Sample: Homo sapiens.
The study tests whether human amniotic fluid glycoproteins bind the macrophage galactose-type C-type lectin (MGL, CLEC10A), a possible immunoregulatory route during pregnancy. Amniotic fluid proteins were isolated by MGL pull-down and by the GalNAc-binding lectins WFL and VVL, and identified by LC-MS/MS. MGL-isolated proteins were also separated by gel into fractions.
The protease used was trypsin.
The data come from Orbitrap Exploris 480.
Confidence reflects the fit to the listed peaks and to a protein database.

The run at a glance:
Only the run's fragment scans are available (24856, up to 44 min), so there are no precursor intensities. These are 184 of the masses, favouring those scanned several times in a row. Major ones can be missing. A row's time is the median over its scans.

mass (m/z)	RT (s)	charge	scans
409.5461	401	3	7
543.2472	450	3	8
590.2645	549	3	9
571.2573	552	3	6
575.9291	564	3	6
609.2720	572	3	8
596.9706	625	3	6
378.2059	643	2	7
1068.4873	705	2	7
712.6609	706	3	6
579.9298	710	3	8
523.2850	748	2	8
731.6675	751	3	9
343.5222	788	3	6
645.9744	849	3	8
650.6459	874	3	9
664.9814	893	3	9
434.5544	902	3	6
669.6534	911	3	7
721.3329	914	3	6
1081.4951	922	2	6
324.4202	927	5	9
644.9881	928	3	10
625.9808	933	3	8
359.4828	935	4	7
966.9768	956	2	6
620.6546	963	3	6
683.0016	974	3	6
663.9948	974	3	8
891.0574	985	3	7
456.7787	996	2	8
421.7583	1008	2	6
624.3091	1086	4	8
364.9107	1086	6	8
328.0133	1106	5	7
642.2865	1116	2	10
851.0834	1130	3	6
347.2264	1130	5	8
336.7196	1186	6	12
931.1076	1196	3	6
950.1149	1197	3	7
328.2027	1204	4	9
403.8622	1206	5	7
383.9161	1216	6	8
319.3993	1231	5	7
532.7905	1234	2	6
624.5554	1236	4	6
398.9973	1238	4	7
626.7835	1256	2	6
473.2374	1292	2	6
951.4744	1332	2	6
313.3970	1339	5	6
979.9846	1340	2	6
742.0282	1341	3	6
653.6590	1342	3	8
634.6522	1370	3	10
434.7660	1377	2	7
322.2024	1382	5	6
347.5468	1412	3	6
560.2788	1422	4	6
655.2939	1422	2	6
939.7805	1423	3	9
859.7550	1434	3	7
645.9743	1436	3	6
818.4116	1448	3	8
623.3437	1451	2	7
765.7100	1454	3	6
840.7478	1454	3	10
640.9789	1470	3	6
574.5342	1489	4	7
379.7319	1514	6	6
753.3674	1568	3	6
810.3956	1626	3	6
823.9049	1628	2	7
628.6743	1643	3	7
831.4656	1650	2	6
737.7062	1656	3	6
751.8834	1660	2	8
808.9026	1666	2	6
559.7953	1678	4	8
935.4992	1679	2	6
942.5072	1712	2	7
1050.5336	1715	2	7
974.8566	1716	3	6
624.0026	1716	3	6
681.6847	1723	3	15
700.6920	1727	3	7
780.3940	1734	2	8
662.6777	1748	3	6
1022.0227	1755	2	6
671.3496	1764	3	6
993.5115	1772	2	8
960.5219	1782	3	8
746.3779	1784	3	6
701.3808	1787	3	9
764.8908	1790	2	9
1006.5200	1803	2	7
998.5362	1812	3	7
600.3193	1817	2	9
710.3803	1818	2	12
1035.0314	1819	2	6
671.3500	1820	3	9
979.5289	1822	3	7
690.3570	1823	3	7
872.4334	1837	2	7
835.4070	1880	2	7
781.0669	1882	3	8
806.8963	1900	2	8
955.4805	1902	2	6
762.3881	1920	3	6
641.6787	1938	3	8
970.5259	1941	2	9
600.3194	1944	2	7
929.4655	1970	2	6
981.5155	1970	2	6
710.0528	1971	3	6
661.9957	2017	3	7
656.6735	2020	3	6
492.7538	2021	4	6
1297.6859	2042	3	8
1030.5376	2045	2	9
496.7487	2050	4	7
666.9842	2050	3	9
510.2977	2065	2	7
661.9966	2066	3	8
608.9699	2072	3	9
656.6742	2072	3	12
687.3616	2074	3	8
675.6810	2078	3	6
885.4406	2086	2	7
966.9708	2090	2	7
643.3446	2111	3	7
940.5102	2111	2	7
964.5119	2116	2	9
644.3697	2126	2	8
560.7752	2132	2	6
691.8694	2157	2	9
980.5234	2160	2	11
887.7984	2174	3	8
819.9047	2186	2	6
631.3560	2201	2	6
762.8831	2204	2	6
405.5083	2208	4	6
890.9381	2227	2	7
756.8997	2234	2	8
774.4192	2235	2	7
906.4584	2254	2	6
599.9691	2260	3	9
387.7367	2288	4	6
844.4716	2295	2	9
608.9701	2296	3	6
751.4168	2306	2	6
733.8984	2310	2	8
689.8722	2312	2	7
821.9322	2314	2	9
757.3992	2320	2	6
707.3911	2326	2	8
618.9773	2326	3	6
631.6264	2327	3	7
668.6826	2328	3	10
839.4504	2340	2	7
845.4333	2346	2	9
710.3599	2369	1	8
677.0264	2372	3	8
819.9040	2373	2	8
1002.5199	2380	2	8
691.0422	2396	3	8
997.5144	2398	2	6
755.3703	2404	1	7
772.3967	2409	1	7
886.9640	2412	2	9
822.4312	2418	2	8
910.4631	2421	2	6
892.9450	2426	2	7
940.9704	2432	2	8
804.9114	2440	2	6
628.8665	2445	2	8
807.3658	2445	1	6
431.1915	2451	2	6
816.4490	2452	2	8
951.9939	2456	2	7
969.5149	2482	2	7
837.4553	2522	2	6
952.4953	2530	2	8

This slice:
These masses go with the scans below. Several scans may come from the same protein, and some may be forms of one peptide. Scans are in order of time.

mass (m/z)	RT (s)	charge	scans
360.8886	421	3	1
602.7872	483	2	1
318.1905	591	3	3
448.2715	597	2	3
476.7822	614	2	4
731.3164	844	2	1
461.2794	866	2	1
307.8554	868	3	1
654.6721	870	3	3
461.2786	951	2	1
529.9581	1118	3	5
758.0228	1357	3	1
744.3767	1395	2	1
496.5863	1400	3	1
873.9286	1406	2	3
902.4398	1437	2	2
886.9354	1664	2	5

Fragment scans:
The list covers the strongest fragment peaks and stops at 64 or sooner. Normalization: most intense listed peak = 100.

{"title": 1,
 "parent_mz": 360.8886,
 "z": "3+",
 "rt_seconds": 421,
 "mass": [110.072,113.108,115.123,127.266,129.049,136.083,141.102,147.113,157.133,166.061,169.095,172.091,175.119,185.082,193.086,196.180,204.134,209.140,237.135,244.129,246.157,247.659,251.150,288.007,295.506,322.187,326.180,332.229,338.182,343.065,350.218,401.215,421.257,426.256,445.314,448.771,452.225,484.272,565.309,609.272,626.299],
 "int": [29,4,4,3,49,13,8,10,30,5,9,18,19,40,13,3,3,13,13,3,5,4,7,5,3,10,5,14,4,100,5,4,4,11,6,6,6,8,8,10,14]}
What it could be:
1) ALHVTNIK[+57.0215]K	favoured, 70%
2) something unlisted	outside chance, 30%
Protein: Insulin-like growth factor-binding protein 1 (IGFBP1, P08833), if the peptide is right
Peaks accounted for:
147.113,y(1)
332.229,y(2)
445.314,y(3)
448.771,y(7)(2+)
322.187,b(3)
421.257,b(4)
157.133,a(2)
338.182,internal-HVT
350.218,internal-LHV
452.225,internal-HVTN
110.072,immonium H

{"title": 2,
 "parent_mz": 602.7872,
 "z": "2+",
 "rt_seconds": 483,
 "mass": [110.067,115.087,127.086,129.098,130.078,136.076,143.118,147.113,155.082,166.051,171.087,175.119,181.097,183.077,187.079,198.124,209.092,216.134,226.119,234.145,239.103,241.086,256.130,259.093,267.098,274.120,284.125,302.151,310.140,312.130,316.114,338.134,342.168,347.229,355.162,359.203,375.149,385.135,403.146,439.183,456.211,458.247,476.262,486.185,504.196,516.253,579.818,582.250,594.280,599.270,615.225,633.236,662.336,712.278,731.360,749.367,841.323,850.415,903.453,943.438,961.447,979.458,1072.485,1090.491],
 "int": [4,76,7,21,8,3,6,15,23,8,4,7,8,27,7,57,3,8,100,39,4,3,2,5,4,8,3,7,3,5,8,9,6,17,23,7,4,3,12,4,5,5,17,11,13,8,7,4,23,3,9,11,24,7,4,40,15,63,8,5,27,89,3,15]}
What it could be:
1) [+26.0157]-AQETSGEEISK	probable, 85%
2) something unlisted	outside chance, 15%
Protein: Insulin-like growth factor-binding protein 1 (IGFBP1, P08833)
Peaks accounted for:
147.113,y(1)
234.145,y(2)
347.229,y(3)
662.336,y(6)
749.367,y(7)
850.415,y(8)
979.458,y(9)
226.119,b(2)
355.162,b(3)
456.211,b(4)
216.134,y(2)-H2O
731.360,y(7)-H2O
961.447,y(9)-H2O
1090.491,y(10)-NH3
209.092,b(2)-NH3
338.134,b(3)-NH3
439.183,b(4)-NH3
582.250,b(6)-H2O
712.278,b(7)-NH3
841.323,b(8)-NH3
198.124,a(2)
594.280,parent-NH3(2+)
259.093,internal-EE
316.114,internal-GEE
375.149,internal-ETSG
403.146,internal-SGEE

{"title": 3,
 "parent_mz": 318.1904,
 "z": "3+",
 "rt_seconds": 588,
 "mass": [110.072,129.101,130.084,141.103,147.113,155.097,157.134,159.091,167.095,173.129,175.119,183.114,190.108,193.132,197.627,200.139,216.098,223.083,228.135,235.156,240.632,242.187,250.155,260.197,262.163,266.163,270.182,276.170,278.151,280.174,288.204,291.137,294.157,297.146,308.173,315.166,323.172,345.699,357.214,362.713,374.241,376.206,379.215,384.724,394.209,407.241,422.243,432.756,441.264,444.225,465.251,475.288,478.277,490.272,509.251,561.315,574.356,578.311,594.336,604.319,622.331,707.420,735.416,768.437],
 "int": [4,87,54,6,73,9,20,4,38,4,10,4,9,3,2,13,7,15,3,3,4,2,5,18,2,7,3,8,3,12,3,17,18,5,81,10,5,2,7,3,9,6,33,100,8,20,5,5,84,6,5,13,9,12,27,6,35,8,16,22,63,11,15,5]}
What it could be:
1) ALH[+57.0215]VTNIK	probable, 90%
Protein: Insulin-like growth factor-binding protein 1 (IGFBP1, P08833)
Peaks accounted for:
147.113,y(1)
260.197,y(2)
374.241,y(3)
475.288,y(4)
574.356,y(5)
768.437,y(6)
384.724,y(6)(2+)
441.264,y(7)(2+)
190.108,b(3)(2+)
478.277,b(4)
129.101,y(1)-H2O
130.084,y(1)-NH3
242.187,y(2)-H2O
357.214,y(3)-NH3
376.206,y(6)-NH3(2+)
432.756,y(7)-NH3(2+)
561.315,b(5)-H2O
157.134,a(2)
200.139,internal-NI-CO
216.098,internal-TN
228.135,internal-NI
266.163,internal-H[+57.0215]V-CO
294.157,internal-H[+57.0215]V
308.173,internal-LH[+57.0215]
315.166,internal-VTN
407.241,internal-LH[+57.0215]V
509.251,internal-H[+57.0215]VTN
110.072,immonium H

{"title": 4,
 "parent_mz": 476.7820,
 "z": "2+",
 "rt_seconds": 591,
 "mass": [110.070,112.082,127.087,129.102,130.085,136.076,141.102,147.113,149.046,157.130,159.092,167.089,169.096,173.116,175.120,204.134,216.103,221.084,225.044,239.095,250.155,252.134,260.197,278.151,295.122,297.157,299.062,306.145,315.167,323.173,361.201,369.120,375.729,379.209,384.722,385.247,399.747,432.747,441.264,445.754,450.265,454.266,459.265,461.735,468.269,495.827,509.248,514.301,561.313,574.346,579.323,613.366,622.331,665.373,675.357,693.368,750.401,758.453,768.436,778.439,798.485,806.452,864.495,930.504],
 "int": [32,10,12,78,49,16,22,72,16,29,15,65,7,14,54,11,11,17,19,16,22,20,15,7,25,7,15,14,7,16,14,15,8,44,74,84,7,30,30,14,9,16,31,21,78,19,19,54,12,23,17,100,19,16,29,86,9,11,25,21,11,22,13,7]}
The same neutral mass as scan 3, in a different charge state and at about the same time. The peaks in common include scan 3's y(1), y(2), y(6), y(6)(2+) and y(7)(2+).
What it could be:
1) ALH[+57.0215]VTNIK	probable, 90%
Protein: Insulin-like growth factor-binding protein 1 (IGFBP1, P08833)
Peaks accounted for:
147.113,y(1)
260.197,y(2)
768.436,y(6)
384.722,y(6)(2+)
441.264,y(7)(2+)
379.209,b(3)
579.323,b(5)
693.368,b(6)
806.452,b(7)
129.102,y(1)-H2O
130.085,y(1)-NH3
864.495,y(7)-NH3
432.747,y(7)-NH3(2+)
361.201,b(3)-H2O
561.313,b(5)-H2O
675.357,b(6)-H2O
665.373,a(6)
468.269,parent-NH3(2+)
297.157,internal-VTN-H2O
315.167,internal-VTN
509.248,internal-H[+57.0215]VTN
110.070,immonium H

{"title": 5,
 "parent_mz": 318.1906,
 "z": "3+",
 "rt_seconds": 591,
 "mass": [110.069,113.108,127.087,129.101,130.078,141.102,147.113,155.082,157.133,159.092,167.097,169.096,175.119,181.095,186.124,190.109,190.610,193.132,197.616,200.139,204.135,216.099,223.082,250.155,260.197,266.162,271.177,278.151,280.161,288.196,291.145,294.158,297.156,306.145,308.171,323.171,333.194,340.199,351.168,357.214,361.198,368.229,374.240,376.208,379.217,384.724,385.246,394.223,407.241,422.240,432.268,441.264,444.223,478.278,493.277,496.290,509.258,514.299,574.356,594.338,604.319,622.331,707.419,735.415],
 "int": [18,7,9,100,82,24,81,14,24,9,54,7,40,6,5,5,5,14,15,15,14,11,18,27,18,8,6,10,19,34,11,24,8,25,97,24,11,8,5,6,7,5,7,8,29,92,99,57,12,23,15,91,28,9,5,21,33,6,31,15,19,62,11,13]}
The same neutral mass as scan 4, in a different charge state and at about the same time. Recurring here: scan 4's y(1), y(2), y(6)(2+) and y(7)(2+).
What it could be:
1) ALH[+57.0215]VTNIK	probable, 90%
Protein: Insulin-like growth factor-binding protein 1 (IGFBP1, P08833)
Peaks accounted for:
147.113,y(1)
260.197,y(2)
374.240,y(3)
574.356,y(5)
384.724,y(6)(2+)
441.264,y(7)(2+)
190.109,b(3)(2+)
478.278,b(4)
129.101,y(1)-H2O
357.214,y(3)-NH3
376.208,y(6)-NH3(2+)
361.198,b(3)-H2O
157.133,a(2)
407.241,internal-LH[+57.0215]V

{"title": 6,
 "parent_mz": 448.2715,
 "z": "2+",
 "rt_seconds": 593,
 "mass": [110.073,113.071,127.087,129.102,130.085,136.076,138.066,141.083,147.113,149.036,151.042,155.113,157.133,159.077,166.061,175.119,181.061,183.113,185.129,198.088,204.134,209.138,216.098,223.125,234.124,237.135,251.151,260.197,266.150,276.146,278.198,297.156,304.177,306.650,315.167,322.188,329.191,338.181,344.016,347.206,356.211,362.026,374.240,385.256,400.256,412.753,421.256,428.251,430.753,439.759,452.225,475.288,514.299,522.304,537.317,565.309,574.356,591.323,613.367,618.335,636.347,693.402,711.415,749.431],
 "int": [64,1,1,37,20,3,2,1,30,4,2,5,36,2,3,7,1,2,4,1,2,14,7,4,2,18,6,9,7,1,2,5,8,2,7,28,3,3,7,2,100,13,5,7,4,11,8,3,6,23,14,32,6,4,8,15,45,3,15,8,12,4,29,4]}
Relative to scan 3, the neutral mass is about 57.02 Da lighter. Recurring here: scan 3's y(1), y(2), y(3), y(4) and y(5). Moved by the same mass, divided by the ion's charge: scan 3's b(4) to 421.256, y(6) to 711.415, y(6)(2+) to 356.211, y(7)(2+) to 412.753.
What it could be:
1) ALHVTNIK	secure, 99%
Protein: Insulin-like growth factor-binding protein 1 (IGFBP1, P08833)
Peaks accounted for:
147.113,y(1)
260.197,y(2)
374.240,y(3)
475.288,y(4)
574.356,y(5)
711.415,y(6)
356.211,y(6)(2+)
412.753,y(7)(2+)
185.129,b(2)
322.188,b(3)
421.256,b(4)
522.304,b(5)
636.347,b(6)
749.431,b(7)
129.102,y(1)-H2O
130.085,y(1)-NH3
693.402,y(6)-H2O
347.206,y(6)-H2O(2+)
304.177,b(3)-H2O
618.335,b(6)-H2O
157.133,a(2)
439.759,parent-NH3(2+)
198.088,internal-TN-H2O
209.138,internal-HV-CO
216.098,internal-TN
237.135,internal-HV
251.151,internal-LH
297.156,internal-VTN-H2O
315.167,internal-VTN
338.181,internal-HVT
428.251,internal-VTNI
452.225,internal-HVTN
110.073,immonium H

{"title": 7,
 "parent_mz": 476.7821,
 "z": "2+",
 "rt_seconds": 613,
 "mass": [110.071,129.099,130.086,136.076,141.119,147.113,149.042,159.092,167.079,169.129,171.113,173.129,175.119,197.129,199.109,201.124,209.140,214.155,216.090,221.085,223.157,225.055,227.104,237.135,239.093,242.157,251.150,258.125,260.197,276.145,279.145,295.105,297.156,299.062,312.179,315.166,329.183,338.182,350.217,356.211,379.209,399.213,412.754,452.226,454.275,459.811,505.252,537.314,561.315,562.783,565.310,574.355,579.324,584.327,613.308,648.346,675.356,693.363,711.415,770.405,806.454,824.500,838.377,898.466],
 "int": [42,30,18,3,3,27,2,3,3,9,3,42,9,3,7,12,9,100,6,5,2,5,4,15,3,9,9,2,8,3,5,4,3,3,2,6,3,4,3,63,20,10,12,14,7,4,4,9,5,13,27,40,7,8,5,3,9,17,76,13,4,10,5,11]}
The same precursor as scan 4 and at about the same time. A modification may sit on another residue here, which would move the fragments between the two sites. The peaks in common include scan 4's b(3), b(5), b(6), b(7), y(1) and y(2).
What it could be:
1) [+57.0215]-ALHVTNIK	probable, 85%
2) something unlisted	outside chance, 15%
Protein: Insulin-like growth factor-binding protein 1 (IGFBP1, P08833)
Peaks accounted for:
147.113,y(1)
260.197,y(2)
574.355,y(5)
711.415,y(6)
356.211,y(6)(2+)
824.500,y(7)
412.754,y(7)(2+)
379.209,b(3)
579.324,b(5)
693.363,b(6)
806.454,b(7)
130.086,y(1)-NH3
561.315,b(5)-H2O
675.356,b(6)-H2O
338.182,b(6)-H2O(2+)
214.155,a(2)
173.129,internal-VT-CO
201.124,internal-VT
209.140,internal-HV-CO
223.157,internal-LH-CO
237.135,internal-HV
251.150,internal-LH
297.156,internal-VTN-H2O
315.166,internal-VTN
329.183,internal-TNI
350.217,internal-LHV
452.226,internal-HVTN
110.071,immonium H

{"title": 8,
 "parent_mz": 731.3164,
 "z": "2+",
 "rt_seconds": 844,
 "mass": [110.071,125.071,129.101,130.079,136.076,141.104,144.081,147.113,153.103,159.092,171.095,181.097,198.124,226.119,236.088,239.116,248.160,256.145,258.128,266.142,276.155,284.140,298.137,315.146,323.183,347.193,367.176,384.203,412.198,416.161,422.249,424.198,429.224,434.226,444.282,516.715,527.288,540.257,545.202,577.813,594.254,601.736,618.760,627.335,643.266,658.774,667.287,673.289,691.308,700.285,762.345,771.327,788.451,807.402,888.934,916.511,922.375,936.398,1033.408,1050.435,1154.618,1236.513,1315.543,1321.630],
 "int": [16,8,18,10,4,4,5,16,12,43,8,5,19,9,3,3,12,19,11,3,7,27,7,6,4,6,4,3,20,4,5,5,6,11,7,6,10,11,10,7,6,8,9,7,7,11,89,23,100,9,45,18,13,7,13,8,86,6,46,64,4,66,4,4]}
What it could be:
1) GAPWQC[+57.0215]APC[+57.0215]SAEK	secure, 99%
Protein: Insulin-like growth factor-binding protein 1 (IGFBP1, P08833)
Peaks accounted for:
147.113,y(1)
276.155,y(2)
347.193,y(3)
434.226,y(4)
594.254,y(5)
691.308,y(6)
762.345,y(7)
922.375,y(8)
1050.435,y(9)
1236.513,y(10)
618.760,y(10)(2+)
667.287,y(11)(2+)
226.119,b(3)
412.198,b(4)
540.257,b(5)
700.285,b(6)
771.327,b(7)
129.101,y(1)-H2O
1033.408,y(9)-NH3
516.715,y(9)-H2O(2+)
658.774,y(11)-NH3(2+)
198.124,a(3)
384.203,a(4)
256.145,internal-PW-CO
284.140,internal-PW
315.146,internal-WQ
416.161,internal-APC[+57.0215]S
545.202,internal-PC[+57.0215]SAE
643.266,internal-PWQC[+57.0215]A
159.092,immonium W

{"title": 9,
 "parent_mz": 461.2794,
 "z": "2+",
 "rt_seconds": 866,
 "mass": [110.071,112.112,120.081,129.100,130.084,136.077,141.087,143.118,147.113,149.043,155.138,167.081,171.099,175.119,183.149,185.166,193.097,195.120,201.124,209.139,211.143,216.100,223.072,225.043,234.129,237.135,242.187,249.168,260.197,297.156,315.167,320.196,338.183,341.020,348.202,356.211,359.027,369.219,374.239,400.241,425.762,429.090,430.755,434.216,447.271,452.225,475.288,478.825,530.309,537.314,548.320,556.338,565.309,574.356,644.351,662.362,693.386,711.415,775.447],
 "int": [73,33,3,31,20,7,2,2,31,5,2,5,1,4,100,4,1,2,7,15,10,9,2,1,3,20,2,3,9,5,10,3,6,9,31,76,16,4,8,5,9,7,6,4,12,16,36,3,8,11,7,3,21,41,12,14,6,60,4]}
Against scan 6, the neutral mass is about 26.02 Da heavier. Recurring here: scan 6's y(1), y(2), y(3), y(4), y(5), y(6) and y(6)(2+). Moved by the same mass: that scan's b(2) to 211.143, b(3) to 348.202, b(4) to 447.271, b(5) to 548.320, b(6) to 662.362.
What it could be:
1) [+26.0157]-ALHVTNIK	favoured, 75%
2) something unlisted	outside chance, 25%
Protein: Insulin-like growth factor-binding protein 1 (IGFBP1, P08833), if the peptide is right
Peaks accounted for:
147.113,y(1)
260.197,y(2)
374.239,y(3)
475.288,y(4)
574.356,y(5)
711.415,y(6)
356.211,y(6)(2+)
211.143,b(2)
348.202,b(3)
447.271,b(4)
548.320,b(5)
662.362,b(6)
775.447,b(7)
242.187,y(2)-H2O
530.309,b(5)-H2O
644.351,b(6)-H2O
183.149,a(2)
201.124,internal-VT
209.139,internal-HV-CO
237.135,internal-HV
297.156,internal-VTN-H2O
315.167,internal-VTN
338.183,internal-HVT
452.225,internal-HVTN
110.071,immonium H

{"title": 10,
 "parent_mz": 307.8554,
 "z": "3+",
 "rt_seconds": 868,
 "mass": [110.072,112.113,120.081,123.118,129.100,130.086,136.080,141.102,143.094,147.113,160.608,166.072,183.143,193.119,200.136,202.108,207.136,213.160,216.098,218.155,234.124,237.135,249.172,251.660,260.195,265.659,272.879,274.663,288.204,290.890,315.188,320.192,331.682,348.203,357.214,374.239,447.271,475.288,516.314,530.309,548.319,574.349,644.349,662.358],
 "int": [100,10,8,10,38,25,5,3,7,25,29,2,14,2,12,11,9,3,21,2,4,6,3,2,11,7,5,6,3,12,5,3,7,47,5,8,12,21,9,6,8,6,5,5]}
Relative to scan 6, the neutral mass is about 26.02 Da heavier. The peaks in common include that scan's y(1), y(2), y(3), y(4) and y(5). Moved by the same mass: that scan's b(3) to 348.203, b(4) to 447.271, b(5) to 548.319, b(6) to 662.358.
What it could be:
1) [+26.0157]-ALHVTNIK	probable, 85%
2) something unlisted	outside chance, 15%
Protein: Insulin-like growth factor-binding protein 1 (IGFBP1, P08833)
Peaks accounted for:
147.113,y(1)
260.195,y(2)
374.239,y(3)
475.288,y(4)
574.349,y(5)
348.203,b(3)
447.271,b(4)
548.319,b(5)
274.663,b(5)(2+)
662.358,b(6)
331.682,b(6)(2+)
130.086,y(1)-NH3
357.214,y(3)-NH3
530.309,b(5)-H2O
265.659,b(5)-H2O(2+)
644.349,b(6)-H2O
216.098,internal-TN
237.135,internal-HV
110.072,immonium H

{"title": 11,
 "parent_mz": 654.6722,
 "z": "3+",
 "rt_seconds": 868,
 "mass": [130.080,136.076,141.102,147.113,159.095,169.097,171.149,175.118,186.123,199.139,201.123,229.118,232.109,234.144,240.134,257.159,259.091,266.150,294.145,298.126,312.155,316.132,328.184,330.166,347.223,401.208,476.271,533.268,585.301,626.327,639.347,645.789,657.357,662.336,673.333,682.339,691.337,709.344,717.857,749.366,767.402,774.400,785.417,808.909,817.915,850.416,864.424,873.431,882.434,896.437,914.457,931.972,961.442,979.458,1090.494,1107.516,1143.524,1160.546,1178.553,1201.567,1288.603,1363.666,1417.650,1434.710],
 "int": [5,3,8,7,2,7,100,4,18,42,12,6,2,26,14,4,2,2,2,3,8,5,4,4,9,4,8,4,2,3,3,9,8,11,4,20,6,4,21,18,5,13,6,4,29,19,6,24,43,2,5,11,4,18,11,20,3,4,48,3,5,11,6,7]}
Compared with scan 2, the neutral mass is about 757.43 Da heavier. Recurring here: that scan's y(1), y(2), y(6), y(7), y(8) and y(9).
What it could be:
1) VVESLAK[+57.0215]AQETSGEEISK	probable, 90%
Protein: Insulin-like growth factor-binding protein 1 (IGFBP1, P08833)
Peaks accounted for:
147.113,y(1)
234.144,y(2)
476.271,y(4)
662.336,y(6)
749.366,y(7)
850.416,y(8)
979.458,y(9)
1107.516,y(10)
1178.553,y(11)
1363.666,y(12)
682.339,y(12)(2+)
1434.710,y(13)
717.857,y(13)(2+)
774.400,y(14)(2+)
817.915,y(15)(2+)
882.434,y(16)(2+)
931.972,y(17)(2+)
328.184,b(3)
961.442,y(9)-H2O
1090.494,y(10)-NH3
1160.546,y(11)-H2O
673.333,y(12)-H2O(2+)
709.344,y(13)-NH3(2+)
808.909,y(15)-H2O(2+)
873.431,y(16)-H2O(2+)
171.149,a(2)
201.123,internal-SL
229.118,internal-VE
257.159,internal-AK[+57.0215]
259.091,internal-EE
312.155,internal-ESL-H2O
330.166,internal-ESL

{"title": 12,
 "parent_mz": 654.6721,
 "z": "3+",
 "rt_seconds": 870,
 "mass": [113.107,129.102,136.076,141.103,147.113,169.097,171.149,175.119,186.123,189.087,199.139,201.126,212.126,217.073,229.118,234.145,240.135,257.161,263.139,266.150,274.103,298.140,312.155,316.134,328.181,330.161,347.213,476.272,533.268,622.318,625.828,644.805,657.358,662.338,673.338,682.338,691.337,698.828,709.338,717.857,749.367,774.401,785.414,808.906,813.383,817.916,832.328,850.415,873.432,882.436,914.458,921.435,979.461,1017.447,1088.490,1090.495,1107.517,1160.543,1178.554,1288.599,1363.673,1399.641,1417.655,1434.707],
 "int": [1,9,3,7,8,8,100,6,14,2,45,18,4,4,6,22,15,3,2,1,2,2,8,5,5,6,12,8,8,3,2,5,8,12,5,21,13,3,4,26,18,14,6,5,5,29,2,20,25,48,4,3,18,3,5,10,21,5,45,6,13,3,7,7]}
Same precursor as scan 11 and at about the same time. Recurring here: scan 11's y(11), y(12), y(12)(2+), y(13), y(13)(2+), y(14)(2+), y(15)(2+) and y(16)(2+).
What it could be:
1) VVESLAK[+57.0215]AQETSGEEISK	probable, 90%
Protein: Insulin-like growth factor-binding protein 1 (IGFBP1, P08833)
Peaks accounted for:
147.113,y(1)
234.145,y(2)
476.272,y(4)
662.338,y(6)
749.367,y(7)
850.415,y(8)
979.461,y(9)
1107.517,y(10)
1178.554,y(11)
1363.673,y(12)
682.338,y(12)(2+)
1434.707,y(13)
717.857,y(13)(2+)
774.401,y(14)(2+)
817.916,y(15)(2+)
882.436,y(16)(2+)
129.102,y(1)-H2O
1090.495,y(10)-NH3
1160.543,y(11)-H2O
673.338,y(12)-H2O(2+)
709.338,y(13)-NH3(2+)
808.906,y(15)-H2O(2+)
873.432,y(16)-H2O(2+)
171.149,a(2)
189.087,internal-TS
229.118,internal-VE
257.161,internal-AK[+57.0215]
274.103,internal-SGE

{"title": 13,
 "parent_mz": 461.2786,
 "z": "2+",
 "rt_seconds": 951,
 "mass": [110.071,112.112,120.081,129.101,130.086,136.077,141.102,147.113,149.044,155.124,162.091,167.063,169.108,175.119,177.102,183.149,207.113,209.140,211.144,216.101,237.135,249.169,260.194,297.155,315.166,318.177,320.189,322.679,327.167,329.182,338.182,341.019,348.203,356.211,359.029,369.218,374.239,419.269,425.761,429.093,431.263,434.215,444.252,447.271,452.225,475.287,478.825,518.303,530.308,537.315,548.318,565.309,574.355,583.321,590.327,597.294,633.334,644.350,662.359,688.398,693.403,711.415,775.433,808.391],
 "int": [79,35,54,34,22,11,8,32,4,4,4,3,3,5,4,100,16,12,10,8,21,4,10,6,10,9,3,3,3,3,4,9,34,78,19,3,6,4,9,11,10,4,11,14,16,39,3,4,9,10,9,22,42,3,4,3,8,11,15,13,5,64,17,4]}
The same neutral mass as scan 10, at another charge. Shared peaks include scan 10's b(4), b(5), b(6), y(1), y(2), y(3), y(4) and y(5).
What it could be:
1) [+26.0157]-ALHVTNIK	favoured, 65%
2) something unlisted	outside chance, 35%
Protein: Insulin-like growth factor-binding protein 1 (IGFBP1, P08833), if the peptide is right
Peaks accounted for:
147.113,y(1)
260.194,y(2)
374.239,y(3)
475.287,y(4)
574.355,y(5)
711.415,y(6)
356.211,y(6)(2+)
211.144,b(2)
348.203,b(3)
447.271,b(4)
548.318,b(5)
662.359,b(6)
129.101,y(1)-H2O
130.086,y(1)-NH3
693.403,y(6)-H2O
530.308,b(5)-H2O
644.350,b(6)-H2O
322.679,b(6)-H2O(2+)
183.149,a(2)
209.140,internal-HV-CO
237.135,internal-HV
297.155,internal-VTN-H2O
315.166,internal-VTN
329.182,internal-TNI
338.182,internal-HVT
452.225,internal-HVTN
110.071,immonium H

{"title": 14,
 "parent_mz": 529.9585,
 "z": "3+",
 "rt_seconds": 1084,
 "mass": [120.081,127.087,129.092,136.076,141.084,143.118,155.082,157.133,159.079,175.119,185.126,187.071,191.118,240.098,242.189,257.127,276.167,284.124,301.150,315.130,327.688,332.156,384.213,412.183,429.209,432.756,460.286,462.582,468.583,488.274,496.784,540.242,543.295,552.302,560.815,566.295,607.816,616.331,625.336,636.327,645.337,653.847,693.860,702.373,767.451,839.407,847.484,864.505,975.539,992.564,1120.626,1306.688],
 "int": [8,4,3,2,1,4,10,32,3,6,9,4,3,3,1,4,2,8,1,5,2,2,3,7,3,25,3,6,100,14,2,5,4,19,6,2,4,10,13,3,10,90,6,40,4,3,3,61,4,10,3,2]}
What it could be:
1) ALPGEQQPLH[+57.0215]ALTR	probable, 90%
Protein: Insulin-like growth factor-binding protein 1 (IGFBP1, P08833)
Peaks accounted for:
175.119,y(1)
276.167,y(2)
460.286,y(4)
327.688,y(5)(2+)
767.451,y(6)
864.505,y(7)
432.756,y(7)(2+)
992.564,y(8)
496.784,y(8)(2+)
1120.626,y(9)
560.815,y(9)(2+)
625.336,y(10)(2+)
1306.688,y(11)
653.847,y(11)(2+)
702.373,y(12)(2+)
468.583,y(12)(3+)
185.126,b(2)
847.484,y(7)-NH3
975.539,y(8)-NH3
488.274,y(8)-NH3(2+)
552.302,y(9)-NH3(2+)
616.331,y(10)-H2O(2+)
645.337,y(11)-NH3(2+)
693.860,y(12)-NH3(2+)
157.133,a(2)
127.087,internal-PG-CO
155.082,internal-PG
187.071,internal-GE
257.127,internal-QQ
284.124,internal-PGE
315.130,internal-GEQ
412.183,internal-PGEQ
540.242,internal-PGEQQ

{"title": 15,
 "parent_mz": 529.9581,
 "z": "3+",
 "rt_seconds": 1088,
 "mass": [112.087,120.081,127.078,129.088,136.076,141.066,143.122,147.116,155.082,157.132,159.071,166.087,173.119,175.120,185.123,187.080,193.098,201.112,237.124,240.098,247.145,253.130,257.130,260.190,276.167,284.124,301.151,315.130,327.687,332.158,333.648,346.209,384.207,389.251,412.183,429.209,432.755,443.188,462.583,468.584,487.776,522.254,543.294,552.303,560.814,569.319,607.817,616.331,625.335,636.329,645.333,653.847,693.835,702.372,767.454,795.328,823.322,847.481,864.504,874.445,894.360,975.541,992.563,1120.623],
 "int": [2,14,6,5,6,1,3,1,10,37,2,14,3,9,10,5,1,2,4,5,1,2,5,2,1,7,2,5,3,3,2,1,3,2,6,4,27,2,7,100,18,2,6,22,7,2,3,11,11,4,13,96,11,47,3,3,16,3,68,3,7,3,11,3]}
Same precursor as scan 14 and at about the same time. The peaks in common include scan 14's y(7)(2+), y(8), y(9), y(9)(2+), y(10)(2+), y(11)(2+), y(12)(2+) and y(12)(3+).
What it could be:
1) ALPGEQQPLH[+57.0215]ALTR	favoured, 75%
2) something unlisted	outside chance, 25%
Protein: Insulin-like growth factor-binding protein 1 (IGFBP1, P08833), if the peptide is right
Peaks accounted for:
175.120,y(1)
276.167,y(2)
389.251,y(3)
327.687,y(5)(2+)
767.454,y(6)
864.504,y(7)
432.755,y(7)(2+)
992.563,y(8)
1120.623,y(9)
560.814,y(9)(2+)
625.335,y(10)(2+)
653.847,y(11)(2+)
702.372,y(12)(2+)
468.584,y(12)(3+)
847.481,y(7)-NH3
975.541,y(8)-NH3
487.776,y(8)-H2O(2+)
552.303,y(9)-NH3(2+)
616.331,y(10)-H2O(2+)
645.333,y(11)-NH3(2+)
157.132,a(2)
155.082,internal-PG
284.124,internal-PGE
315.130,internal-GEQ
412.183,internal-PGEQ
443.188,internal-GEQQ
112.087,immonium R-NH3

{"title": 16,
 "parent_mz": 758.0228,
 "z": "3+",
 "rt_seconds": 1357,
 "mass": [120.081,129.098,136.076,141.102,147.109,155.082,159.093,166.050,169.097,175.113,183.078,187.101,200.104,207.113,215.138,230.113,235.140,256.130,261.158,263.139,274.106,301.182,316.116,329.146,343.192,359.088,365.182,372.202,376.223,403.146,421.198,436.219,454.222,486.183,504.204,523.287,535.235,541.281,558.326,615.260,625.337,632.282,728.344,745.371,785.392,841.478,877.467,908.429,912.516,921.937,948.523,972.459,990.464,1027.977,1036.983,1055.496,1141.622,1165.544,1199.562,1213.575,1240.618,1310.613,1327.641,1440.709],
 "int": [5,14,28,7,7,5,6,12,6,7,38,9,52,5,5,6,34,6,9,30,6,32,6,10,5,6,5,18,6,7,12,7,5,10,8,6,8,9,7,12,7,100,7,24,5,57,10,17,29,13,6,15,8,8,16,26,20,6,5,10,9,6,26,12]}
What it could be:
1) AQETSGEEISK[+57.0215]FYLPNC[+57.0215]NK	probable, 90%
Protein: Insulin-like growth factor-binding protein 1 (IGFBP1, P08833)
Peaks accounted for:
261.158,y(2)
535.235,y(4)
632.282,y(5)
745.371,y(6)
908.429,y(7)
1055.496,y(8)
1240.618,y(9)
1327.641,y(10)
1440.709,y(11)
785.392,y(12)(2+)
921.937,y(15)(2+)
972.459,y(16)(2+)
1036.983,y(17)(2+)
200.104,b(2)
329.146,b(3)
615.260,y(5)-NH3
728.344,y(6)-NH3
1310.613,y(10)-NH3
1027.977,y(17)-H2O(2+)
183.078,b(2)-NH3
1199.562,b(11)-H2O
274.106,internal-SGE
316.116,internal-GEE
403.146,internal-SGEE
120.081,immonium F
136.076,immonium Y

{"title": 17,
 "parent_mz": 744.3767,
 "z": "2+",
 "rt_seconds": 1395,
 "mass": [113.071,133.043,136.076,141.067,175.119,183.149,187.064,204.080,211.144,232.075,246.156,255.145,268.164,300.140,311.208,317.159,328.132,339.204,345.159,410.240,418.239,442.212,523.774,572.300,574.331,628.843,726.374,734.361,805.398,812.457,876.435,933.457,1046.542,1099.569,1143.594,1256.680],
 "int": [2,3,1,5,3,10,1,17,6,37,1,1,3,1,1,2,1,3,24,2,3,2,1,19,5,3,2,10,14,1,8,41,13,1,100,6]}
What it could be:
1) C[+57.0215]ALPLGAAC[+57.0215]GVATAR	secure, 99%
Protein: Insulin-like growth factor-binding protein 1 (IGFBP1, P08833)
Peaks accounted for:
175.119,y(1)
246.156,y(2)
418.239,y(4)
574.331,y(6)
734.361,y(7)
805.398,y(8)
876.435,y(9)
933.457,y(10)
1046.542,y(11)
523.774,y(11)(2+)
1143.594,y(12)
572.300,y(12)(2+)
1256.680,y(13)
628.843,y(13)(2+)
232.075,b(2)
345.159,b(3)
442.212,b(4)
133.043,a(1)
204.080,a(2)
183.149,internal-LP-CO
211.144,internal-LP
268.164,internal-PLG
339.204,internal-PLGA
410.240,internal-PLGAA

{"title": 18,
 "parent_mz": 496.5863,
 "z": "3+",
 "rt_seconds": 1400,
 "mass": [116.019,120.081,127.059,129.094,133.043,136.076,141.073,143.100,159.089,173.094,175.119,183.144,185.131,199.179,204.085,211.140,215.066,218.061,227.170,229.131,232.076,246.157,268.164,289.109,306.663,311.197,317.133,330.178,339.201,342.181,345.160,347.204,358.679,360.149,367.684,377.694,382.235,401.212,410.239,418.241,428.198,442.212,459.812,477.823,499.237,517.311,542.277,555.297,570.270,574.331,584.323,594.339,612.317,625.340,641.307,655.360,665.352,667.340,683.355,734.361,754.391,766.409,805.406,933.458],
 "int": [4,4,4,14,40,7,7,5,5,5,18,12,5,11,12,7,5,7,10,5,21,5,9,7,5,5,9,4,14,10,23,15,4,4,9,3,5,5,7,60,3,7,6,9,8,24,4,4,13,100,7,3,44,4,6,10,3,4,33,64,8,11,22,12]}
Same neutral mass as scan 17, at another charge and at about the same time. The peaks in common include scan 17's b(4), y(1), y(2), y(4), y(6), y(7), y(8) and y(10).
What it could be:
1) C[+57.0215]ALPLGAAC[+57.0215]GVATAR	secure, 99%
Protein: Insulin-like growth factor-binding protein 1 (IGFBP1, P08833)
Peaks accounted for:
175.119,y(1)
246.157,y(2)
347.204,y(3)
418.241,y(4)
517.311,y(5)
574.331,y(6)
734.361,y(7)
367.684,y(7)(2+)
805.406,y(8)
933.458,y(10)
232.076,b(2)
345.160,b(3)
442.212,b(4)
555.297,b(5)
612.317,b(6)
683.355,b(7)
754.391,b(8)
229.131,y(2)-NH3
330.178,y(3)-NH3
401.212,y(4)-NH3
358.679,y(7)-H2O(2+)
655.360,y(14)-H2O(2+)
133.043,a(1)
584.323,a(6)
173.094,internal-AT
185.131,internal-AL
218.061,internal-C[+57.0215]G
268.164,internal-PLG
339.201,internal-PLGA
410.239,internal-PLGAA
570.270,internal-PLGAAC[+57.0215]

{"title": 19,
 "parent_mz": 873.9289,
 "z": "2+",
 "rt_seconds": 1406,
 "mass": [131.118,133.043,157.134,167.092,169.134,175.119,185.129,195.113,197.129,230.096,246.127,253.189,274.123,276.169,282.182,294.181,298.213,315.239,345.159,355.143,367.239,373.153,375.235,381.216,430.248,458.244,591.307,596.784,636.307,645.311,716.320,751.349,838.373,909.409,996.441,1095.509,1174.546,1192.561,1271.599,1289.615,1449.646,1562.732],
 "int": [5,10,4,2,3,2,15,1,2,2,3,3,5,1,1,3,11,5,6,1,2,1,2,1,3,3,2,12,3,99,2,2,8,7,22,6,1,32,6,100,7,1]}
What it could be:
1) LALC[+57.0215]PPVSASC[+57.0215]SEVTR	secure, 99%
Protein: Insulin-like growth factor-binding protein 1 (IGFBP1, P08833)
Peaks accounted for:
175.119,y(1)
276.169,y(2)
375.235,y(3)
591.307,y(5)
838.373,y(7)
909.409,y(8)
996.441,y(9)
1095.509,y(10)
1192.561,y(11)
596.784,y(11)(2+)
1289.615,y(12)
645.311,y(12)(2+)
1449.646,y(13)
1562.732,y(14)
185.129,b(2)
298.213,b(3)
458.244,b(4)
1174.546,y(11)-H2O
1271.599,y(12)-H2O
636.307,y(12)-H2O(2+)
716.320,y(13)-H2O(2+)
157.134,a(2)
430.248,a(4)
169.134,internal-PV-CO
195.113,internal-PP
197.129,internal-PV
246.127,internal-LC[+57.0215]-CO
274.123,internal-LC[+57.0215]
294.181,internal-PPV
345.159,internal-ALC[+57.0215]
355.143,internal-C[+57.0215]PP
381.216,internal-PPVS
133.043,immonium C(cam)

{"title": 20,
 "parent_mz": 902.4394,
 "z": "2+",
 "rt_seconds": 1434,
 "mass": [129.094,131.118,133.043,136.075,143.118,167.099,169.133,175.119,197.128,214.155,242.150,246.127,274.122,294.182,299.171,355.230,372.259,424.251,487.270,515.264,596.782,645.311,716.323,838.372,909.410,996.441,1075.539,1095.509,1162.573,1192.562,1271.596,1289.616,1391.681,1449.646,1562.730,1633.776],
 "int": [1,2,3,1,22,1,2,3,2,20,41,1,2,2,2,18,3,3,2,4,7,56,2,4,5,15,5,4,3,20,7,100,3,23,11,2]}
Compared with scan 19, this peptide measures about 57.02 Da heavier. Shared peaks include scan 19's y(9), y(10), y(11), y(11)(2+), y(12), y(12)(2+), y(13) and y(14). Moved by the same mass: scan 19's b(2) to 242.150, b(3) to 355.230, b(4) to 515.264.
What it could be:
1) [+57.0215]-LALC[+57.0215]PPVSASC[+57.0215]SEVTR	probable, 85%
2) something unlisted	outside chance, 15%
Protein: Insulin-like growth factor-binding protein 1 (IGFBP1, P08833)
Peaks accounted for:
175.119,y(1)
838.372,y(7)
909.410,y(8)
996.441,y(9)
1095.509,y(10)
1192.562,y(11)
596.782,y(11)(2+)
1289.616,y(12)
645.311,y(12)(2+)
1449.646,y(13)
1562.730,y(14)
1633.776,y(15)
242.150,b(2)
355.230,b(3)
515.264,b(4)
1271.596,y(12)-H2O
716.323,y(13)-H2O(2+)
143.118,a(1)
214.155,a(2)
487.270,a(4)
169.133,internal-PV-CO
197.128,internal-PV
246.127,internal-LC[+57.0215]-CO
274.122,internal-LC[+57.0215]
294.182,internal-PPV
133.043,immonium C(cam)

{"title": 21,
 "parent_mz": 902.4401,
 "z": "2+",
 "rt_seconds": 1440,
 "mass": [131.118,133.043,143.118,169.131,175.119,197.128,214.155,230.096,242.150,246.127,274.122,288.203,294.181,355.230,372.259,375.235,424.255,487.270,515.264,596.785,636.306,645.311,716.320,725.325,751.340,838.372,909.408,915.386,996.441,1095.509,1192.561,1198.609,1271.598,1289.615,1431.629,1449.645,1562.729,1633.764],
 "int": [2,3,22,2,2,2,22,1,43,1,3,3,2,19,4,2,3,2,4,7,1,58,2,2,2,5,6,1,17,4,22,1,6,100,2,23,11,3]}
The same precursor as scan 20 and at about the same time. The peaks in common include scan 20's y(10), y(11), y(11)(2+), y(12), y(12)(2+), y(13), y(14) and y(15).
What it could be:
1) [+57.0215]-LALC[+57.0215]PPVSASC[+57.0215]SEVTR	probable, 85%
2) something unlisted	outside chance, 15%
Protein: Insulin-like growth factor-binding protein 1 (IGFBP1, P08833)
Peaks accounted for:
175.119,y(1)
375.235,y(3)
751.340,y(6)
838.372,y(7)
909.408,y(8)
996.441,y(9)
1095.509,y(10)
1192.561,y(11)
596.785,y(11)(2+)
1289.615,y(12)
645.311,y(12)(2+)
1449.645,y(13)
725.325,y(13)(2+)
1562.729,y(14)
1633.764,y(15)
242.150,b(2)
355.230,b(3)
515.264,b(4)
1271.598,y(12)-H2O
636.306,y(12)-H2O(2+)
1431.629,y(13)-H2O
716.320,y(13)-H2O(2+)
143.118,a(1)
214.155,a(2)
487.270,a(4)
197.128,internal-PV
246.127,internal-LC[+57.0215]-CO
274.122,internal-LC[+57.0215]
294.181,internal-PPV
133.043,immonium C(cam)

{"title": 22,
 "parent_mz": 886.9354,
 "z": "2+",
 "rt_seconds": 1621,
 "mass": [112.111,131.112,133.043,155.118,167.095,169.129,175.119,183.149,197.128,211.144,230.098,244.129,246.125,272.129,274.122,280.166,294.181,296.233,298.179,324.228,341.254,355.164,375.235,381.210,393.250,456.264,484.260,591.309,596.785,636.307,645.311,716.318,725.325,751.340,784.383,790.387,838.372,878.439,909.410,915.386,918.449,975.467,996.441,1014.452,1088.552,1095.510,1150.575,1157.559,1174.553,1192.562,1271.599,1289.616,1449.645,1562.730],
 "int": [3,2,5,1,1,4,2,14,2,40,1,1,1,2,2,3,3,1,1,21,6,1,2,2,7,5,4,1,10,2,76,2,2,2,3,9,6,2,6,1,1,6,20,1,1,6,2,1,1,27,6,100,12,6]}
Relative to scan 19, the neutral mass is about 26.01 Da heavier. The peaks in common include scan 19's y(9), y(10), y(11), y(11)(2+), y(12), y(12)(2+), y(13) and y(14). Moved by the same mass: scan 19's b(2) to 211.144, b(3) to 324.228, b(4) to 484.260.
What it could be:
1) [+26.0157]-LALC[+57.0215]PPVSASC[+57.0215]SEVTR	probable, 85%
2) something unlisted	outside chance, 15%
Protein: Insulin-like growth factor-binding protein 1 (IGFBP1, P08833)
Peaks accounted for:
175.119,y(1)
375.235,y(3)
591.309,y(5)
751.340,y(6)
838.372,y(7)
909.410,y(8)
996.441,y(9)
1095.510,y(10)
1192.562,y(11)
596.785,y(11)(2+)
1289.616,y(12)
645.311,y(12)(2+)
1449.645,y(13)
725.325,y(13)(2+)
1562.730,y(14)
211.144,b(2)
324.228,b(3)
484.260,b(4)
1174.553,y(11)-H2O
1271.599,y(12)-H2O
636.307,y(12)-H2O(2+)
716.318,y(13)-H2O(2+)
112.111,a(1)
183.149,a(2)
296.233,a(3)
456.264,a(4)
197.128,internal-PV
246.125,internal-LC[+57.0215]-CO
274.122,internal-LC[+57.0215]
294.181,internal-PPV
381.210,internal-PPVS
133.043,immonium C(cam)

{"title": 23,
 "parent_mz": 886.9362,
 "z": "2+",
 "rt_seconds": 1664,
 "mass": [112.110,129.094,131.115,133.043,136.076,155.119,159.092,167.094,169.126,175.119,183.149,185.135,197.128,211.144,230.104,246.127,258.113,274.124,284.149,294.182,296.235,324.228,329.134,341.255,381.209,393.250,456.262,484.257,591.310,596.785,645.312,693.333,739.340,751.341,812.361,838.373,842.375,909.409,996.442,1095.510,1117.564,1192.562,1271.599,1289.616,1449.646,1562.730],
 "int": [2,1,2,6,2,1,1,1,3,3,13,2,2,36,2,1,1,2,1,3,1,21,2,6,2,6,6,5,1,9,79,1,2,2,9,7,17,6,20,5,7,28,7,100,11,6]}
Same precursor as scan 22. Recurring here: scan 22's y(9), y(10), y(11), y(11)(2+), y(12), y(12)(2+), y(13) and y(14).
What it could be:
1) [+26.0157]-LALC[+57.0215]PPVSASC[+57.0215]SEVTR	probable, 85%
2) something unlisted	outside chance, 15%
Protein: Insulin-like growth factor-binding protein 1 (IGFBP1, P08833)
Peaks accounted for:
175.119,y(1)
591.310,y(5)
751.341,y(6)
838.373,y(7)
909.409,y(8)
996.442,y(9)
1095.510,y(10)
1192.562,y(11)
596.785,y(11)(2+)
1289.616,y(12)
645.312,y(12)(2+)
1449.646,y(13)
1562.730,y(14)
211.144,b(2)
324.228,b(3)
484.257,b(4)
1271.599,y(12)-H2O
112.110,a(1)
183.149,a(2)
296.235,a(3)
456.262,a(4)
197.128,internal-PV
246.127,internal-LC[+57.0215]-CO
274.124,internal-LC[+57.0215]
294.182,internal-PPV
133.043,immonium C(cam)

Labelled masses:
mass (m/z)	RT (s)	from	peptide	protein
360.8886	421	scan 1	ALHVTNIK[+57.0215]K (uncertain)	IGFBP1, if the peptide is right
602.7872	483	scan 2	[+26.0157]-AQETSGEEISK	IGFBP1
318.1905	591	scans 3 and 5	ALH[+57.0215]VTNIK	IGFBP1
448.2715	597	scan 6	ALHVTNIK	IGFBP1
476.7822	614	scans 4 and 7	ALH[+57.0215]VTNIK	IGFBP1
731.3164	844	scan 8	GAPWQC[+57.0215]APC[+57.0215]SAEK	IGFBP1
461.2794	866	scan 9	[+26.0157]-ALHVTNIK (uncertain)	IGFBP1, if the peptide is right
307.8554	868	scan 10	[+26.0157]-ALHVTNIK	IGFBP1
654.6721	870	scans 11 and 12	VVESLAK[+57.0215]AQETSGEEISK	IGFBP1
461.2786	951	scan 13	[+26.0157]-ALHVTNIK (uncertain)	IGFBP1, if the peptide is right
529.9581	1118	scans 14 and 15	ALPGEQQPLH[+57.0215]ALTR	IGFBP1
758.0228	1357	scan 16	AQETSGEEISK[+57.0215]FYLPNC[+57.0215]NK	IGFBP1
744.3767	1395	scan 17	C[+57.0215]ALPLGAAC[+57.0215]GVATAR	IGFBP1
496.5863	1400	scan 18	C[+57.0215]ALPLGAAC[+57.0215]GVATAR	IGFBP1
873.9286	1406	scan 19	LALC[+57.0215]PPVSASC[+57.0215]SEVTR	IGFBP1
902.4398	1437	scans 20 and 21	[+57.0215]-LALC[+57.0215]PPVSASC[+57.0215]SEVTR	IGFBP1
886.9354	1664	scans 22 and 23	[+26.0157]-LALC[+57.0215]PPVSASC[+57.0215]SEVTR	IGFBP1

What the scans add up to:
- Scans 2, 3, 4, 5, 6, 7, 8, 10, 11, 12, 14, 16, 17, 18, 19, 20, 21, 22 and 23: 8 peptides of Insulin-like growth factor-binding protein 1 (IGFBP1, P08833). These scans cover residues 25-53, 63-77, 86-99, 163-170 and 183-208 of its 259 residues. Scans 1, 9, 13 and 15 may belong here too.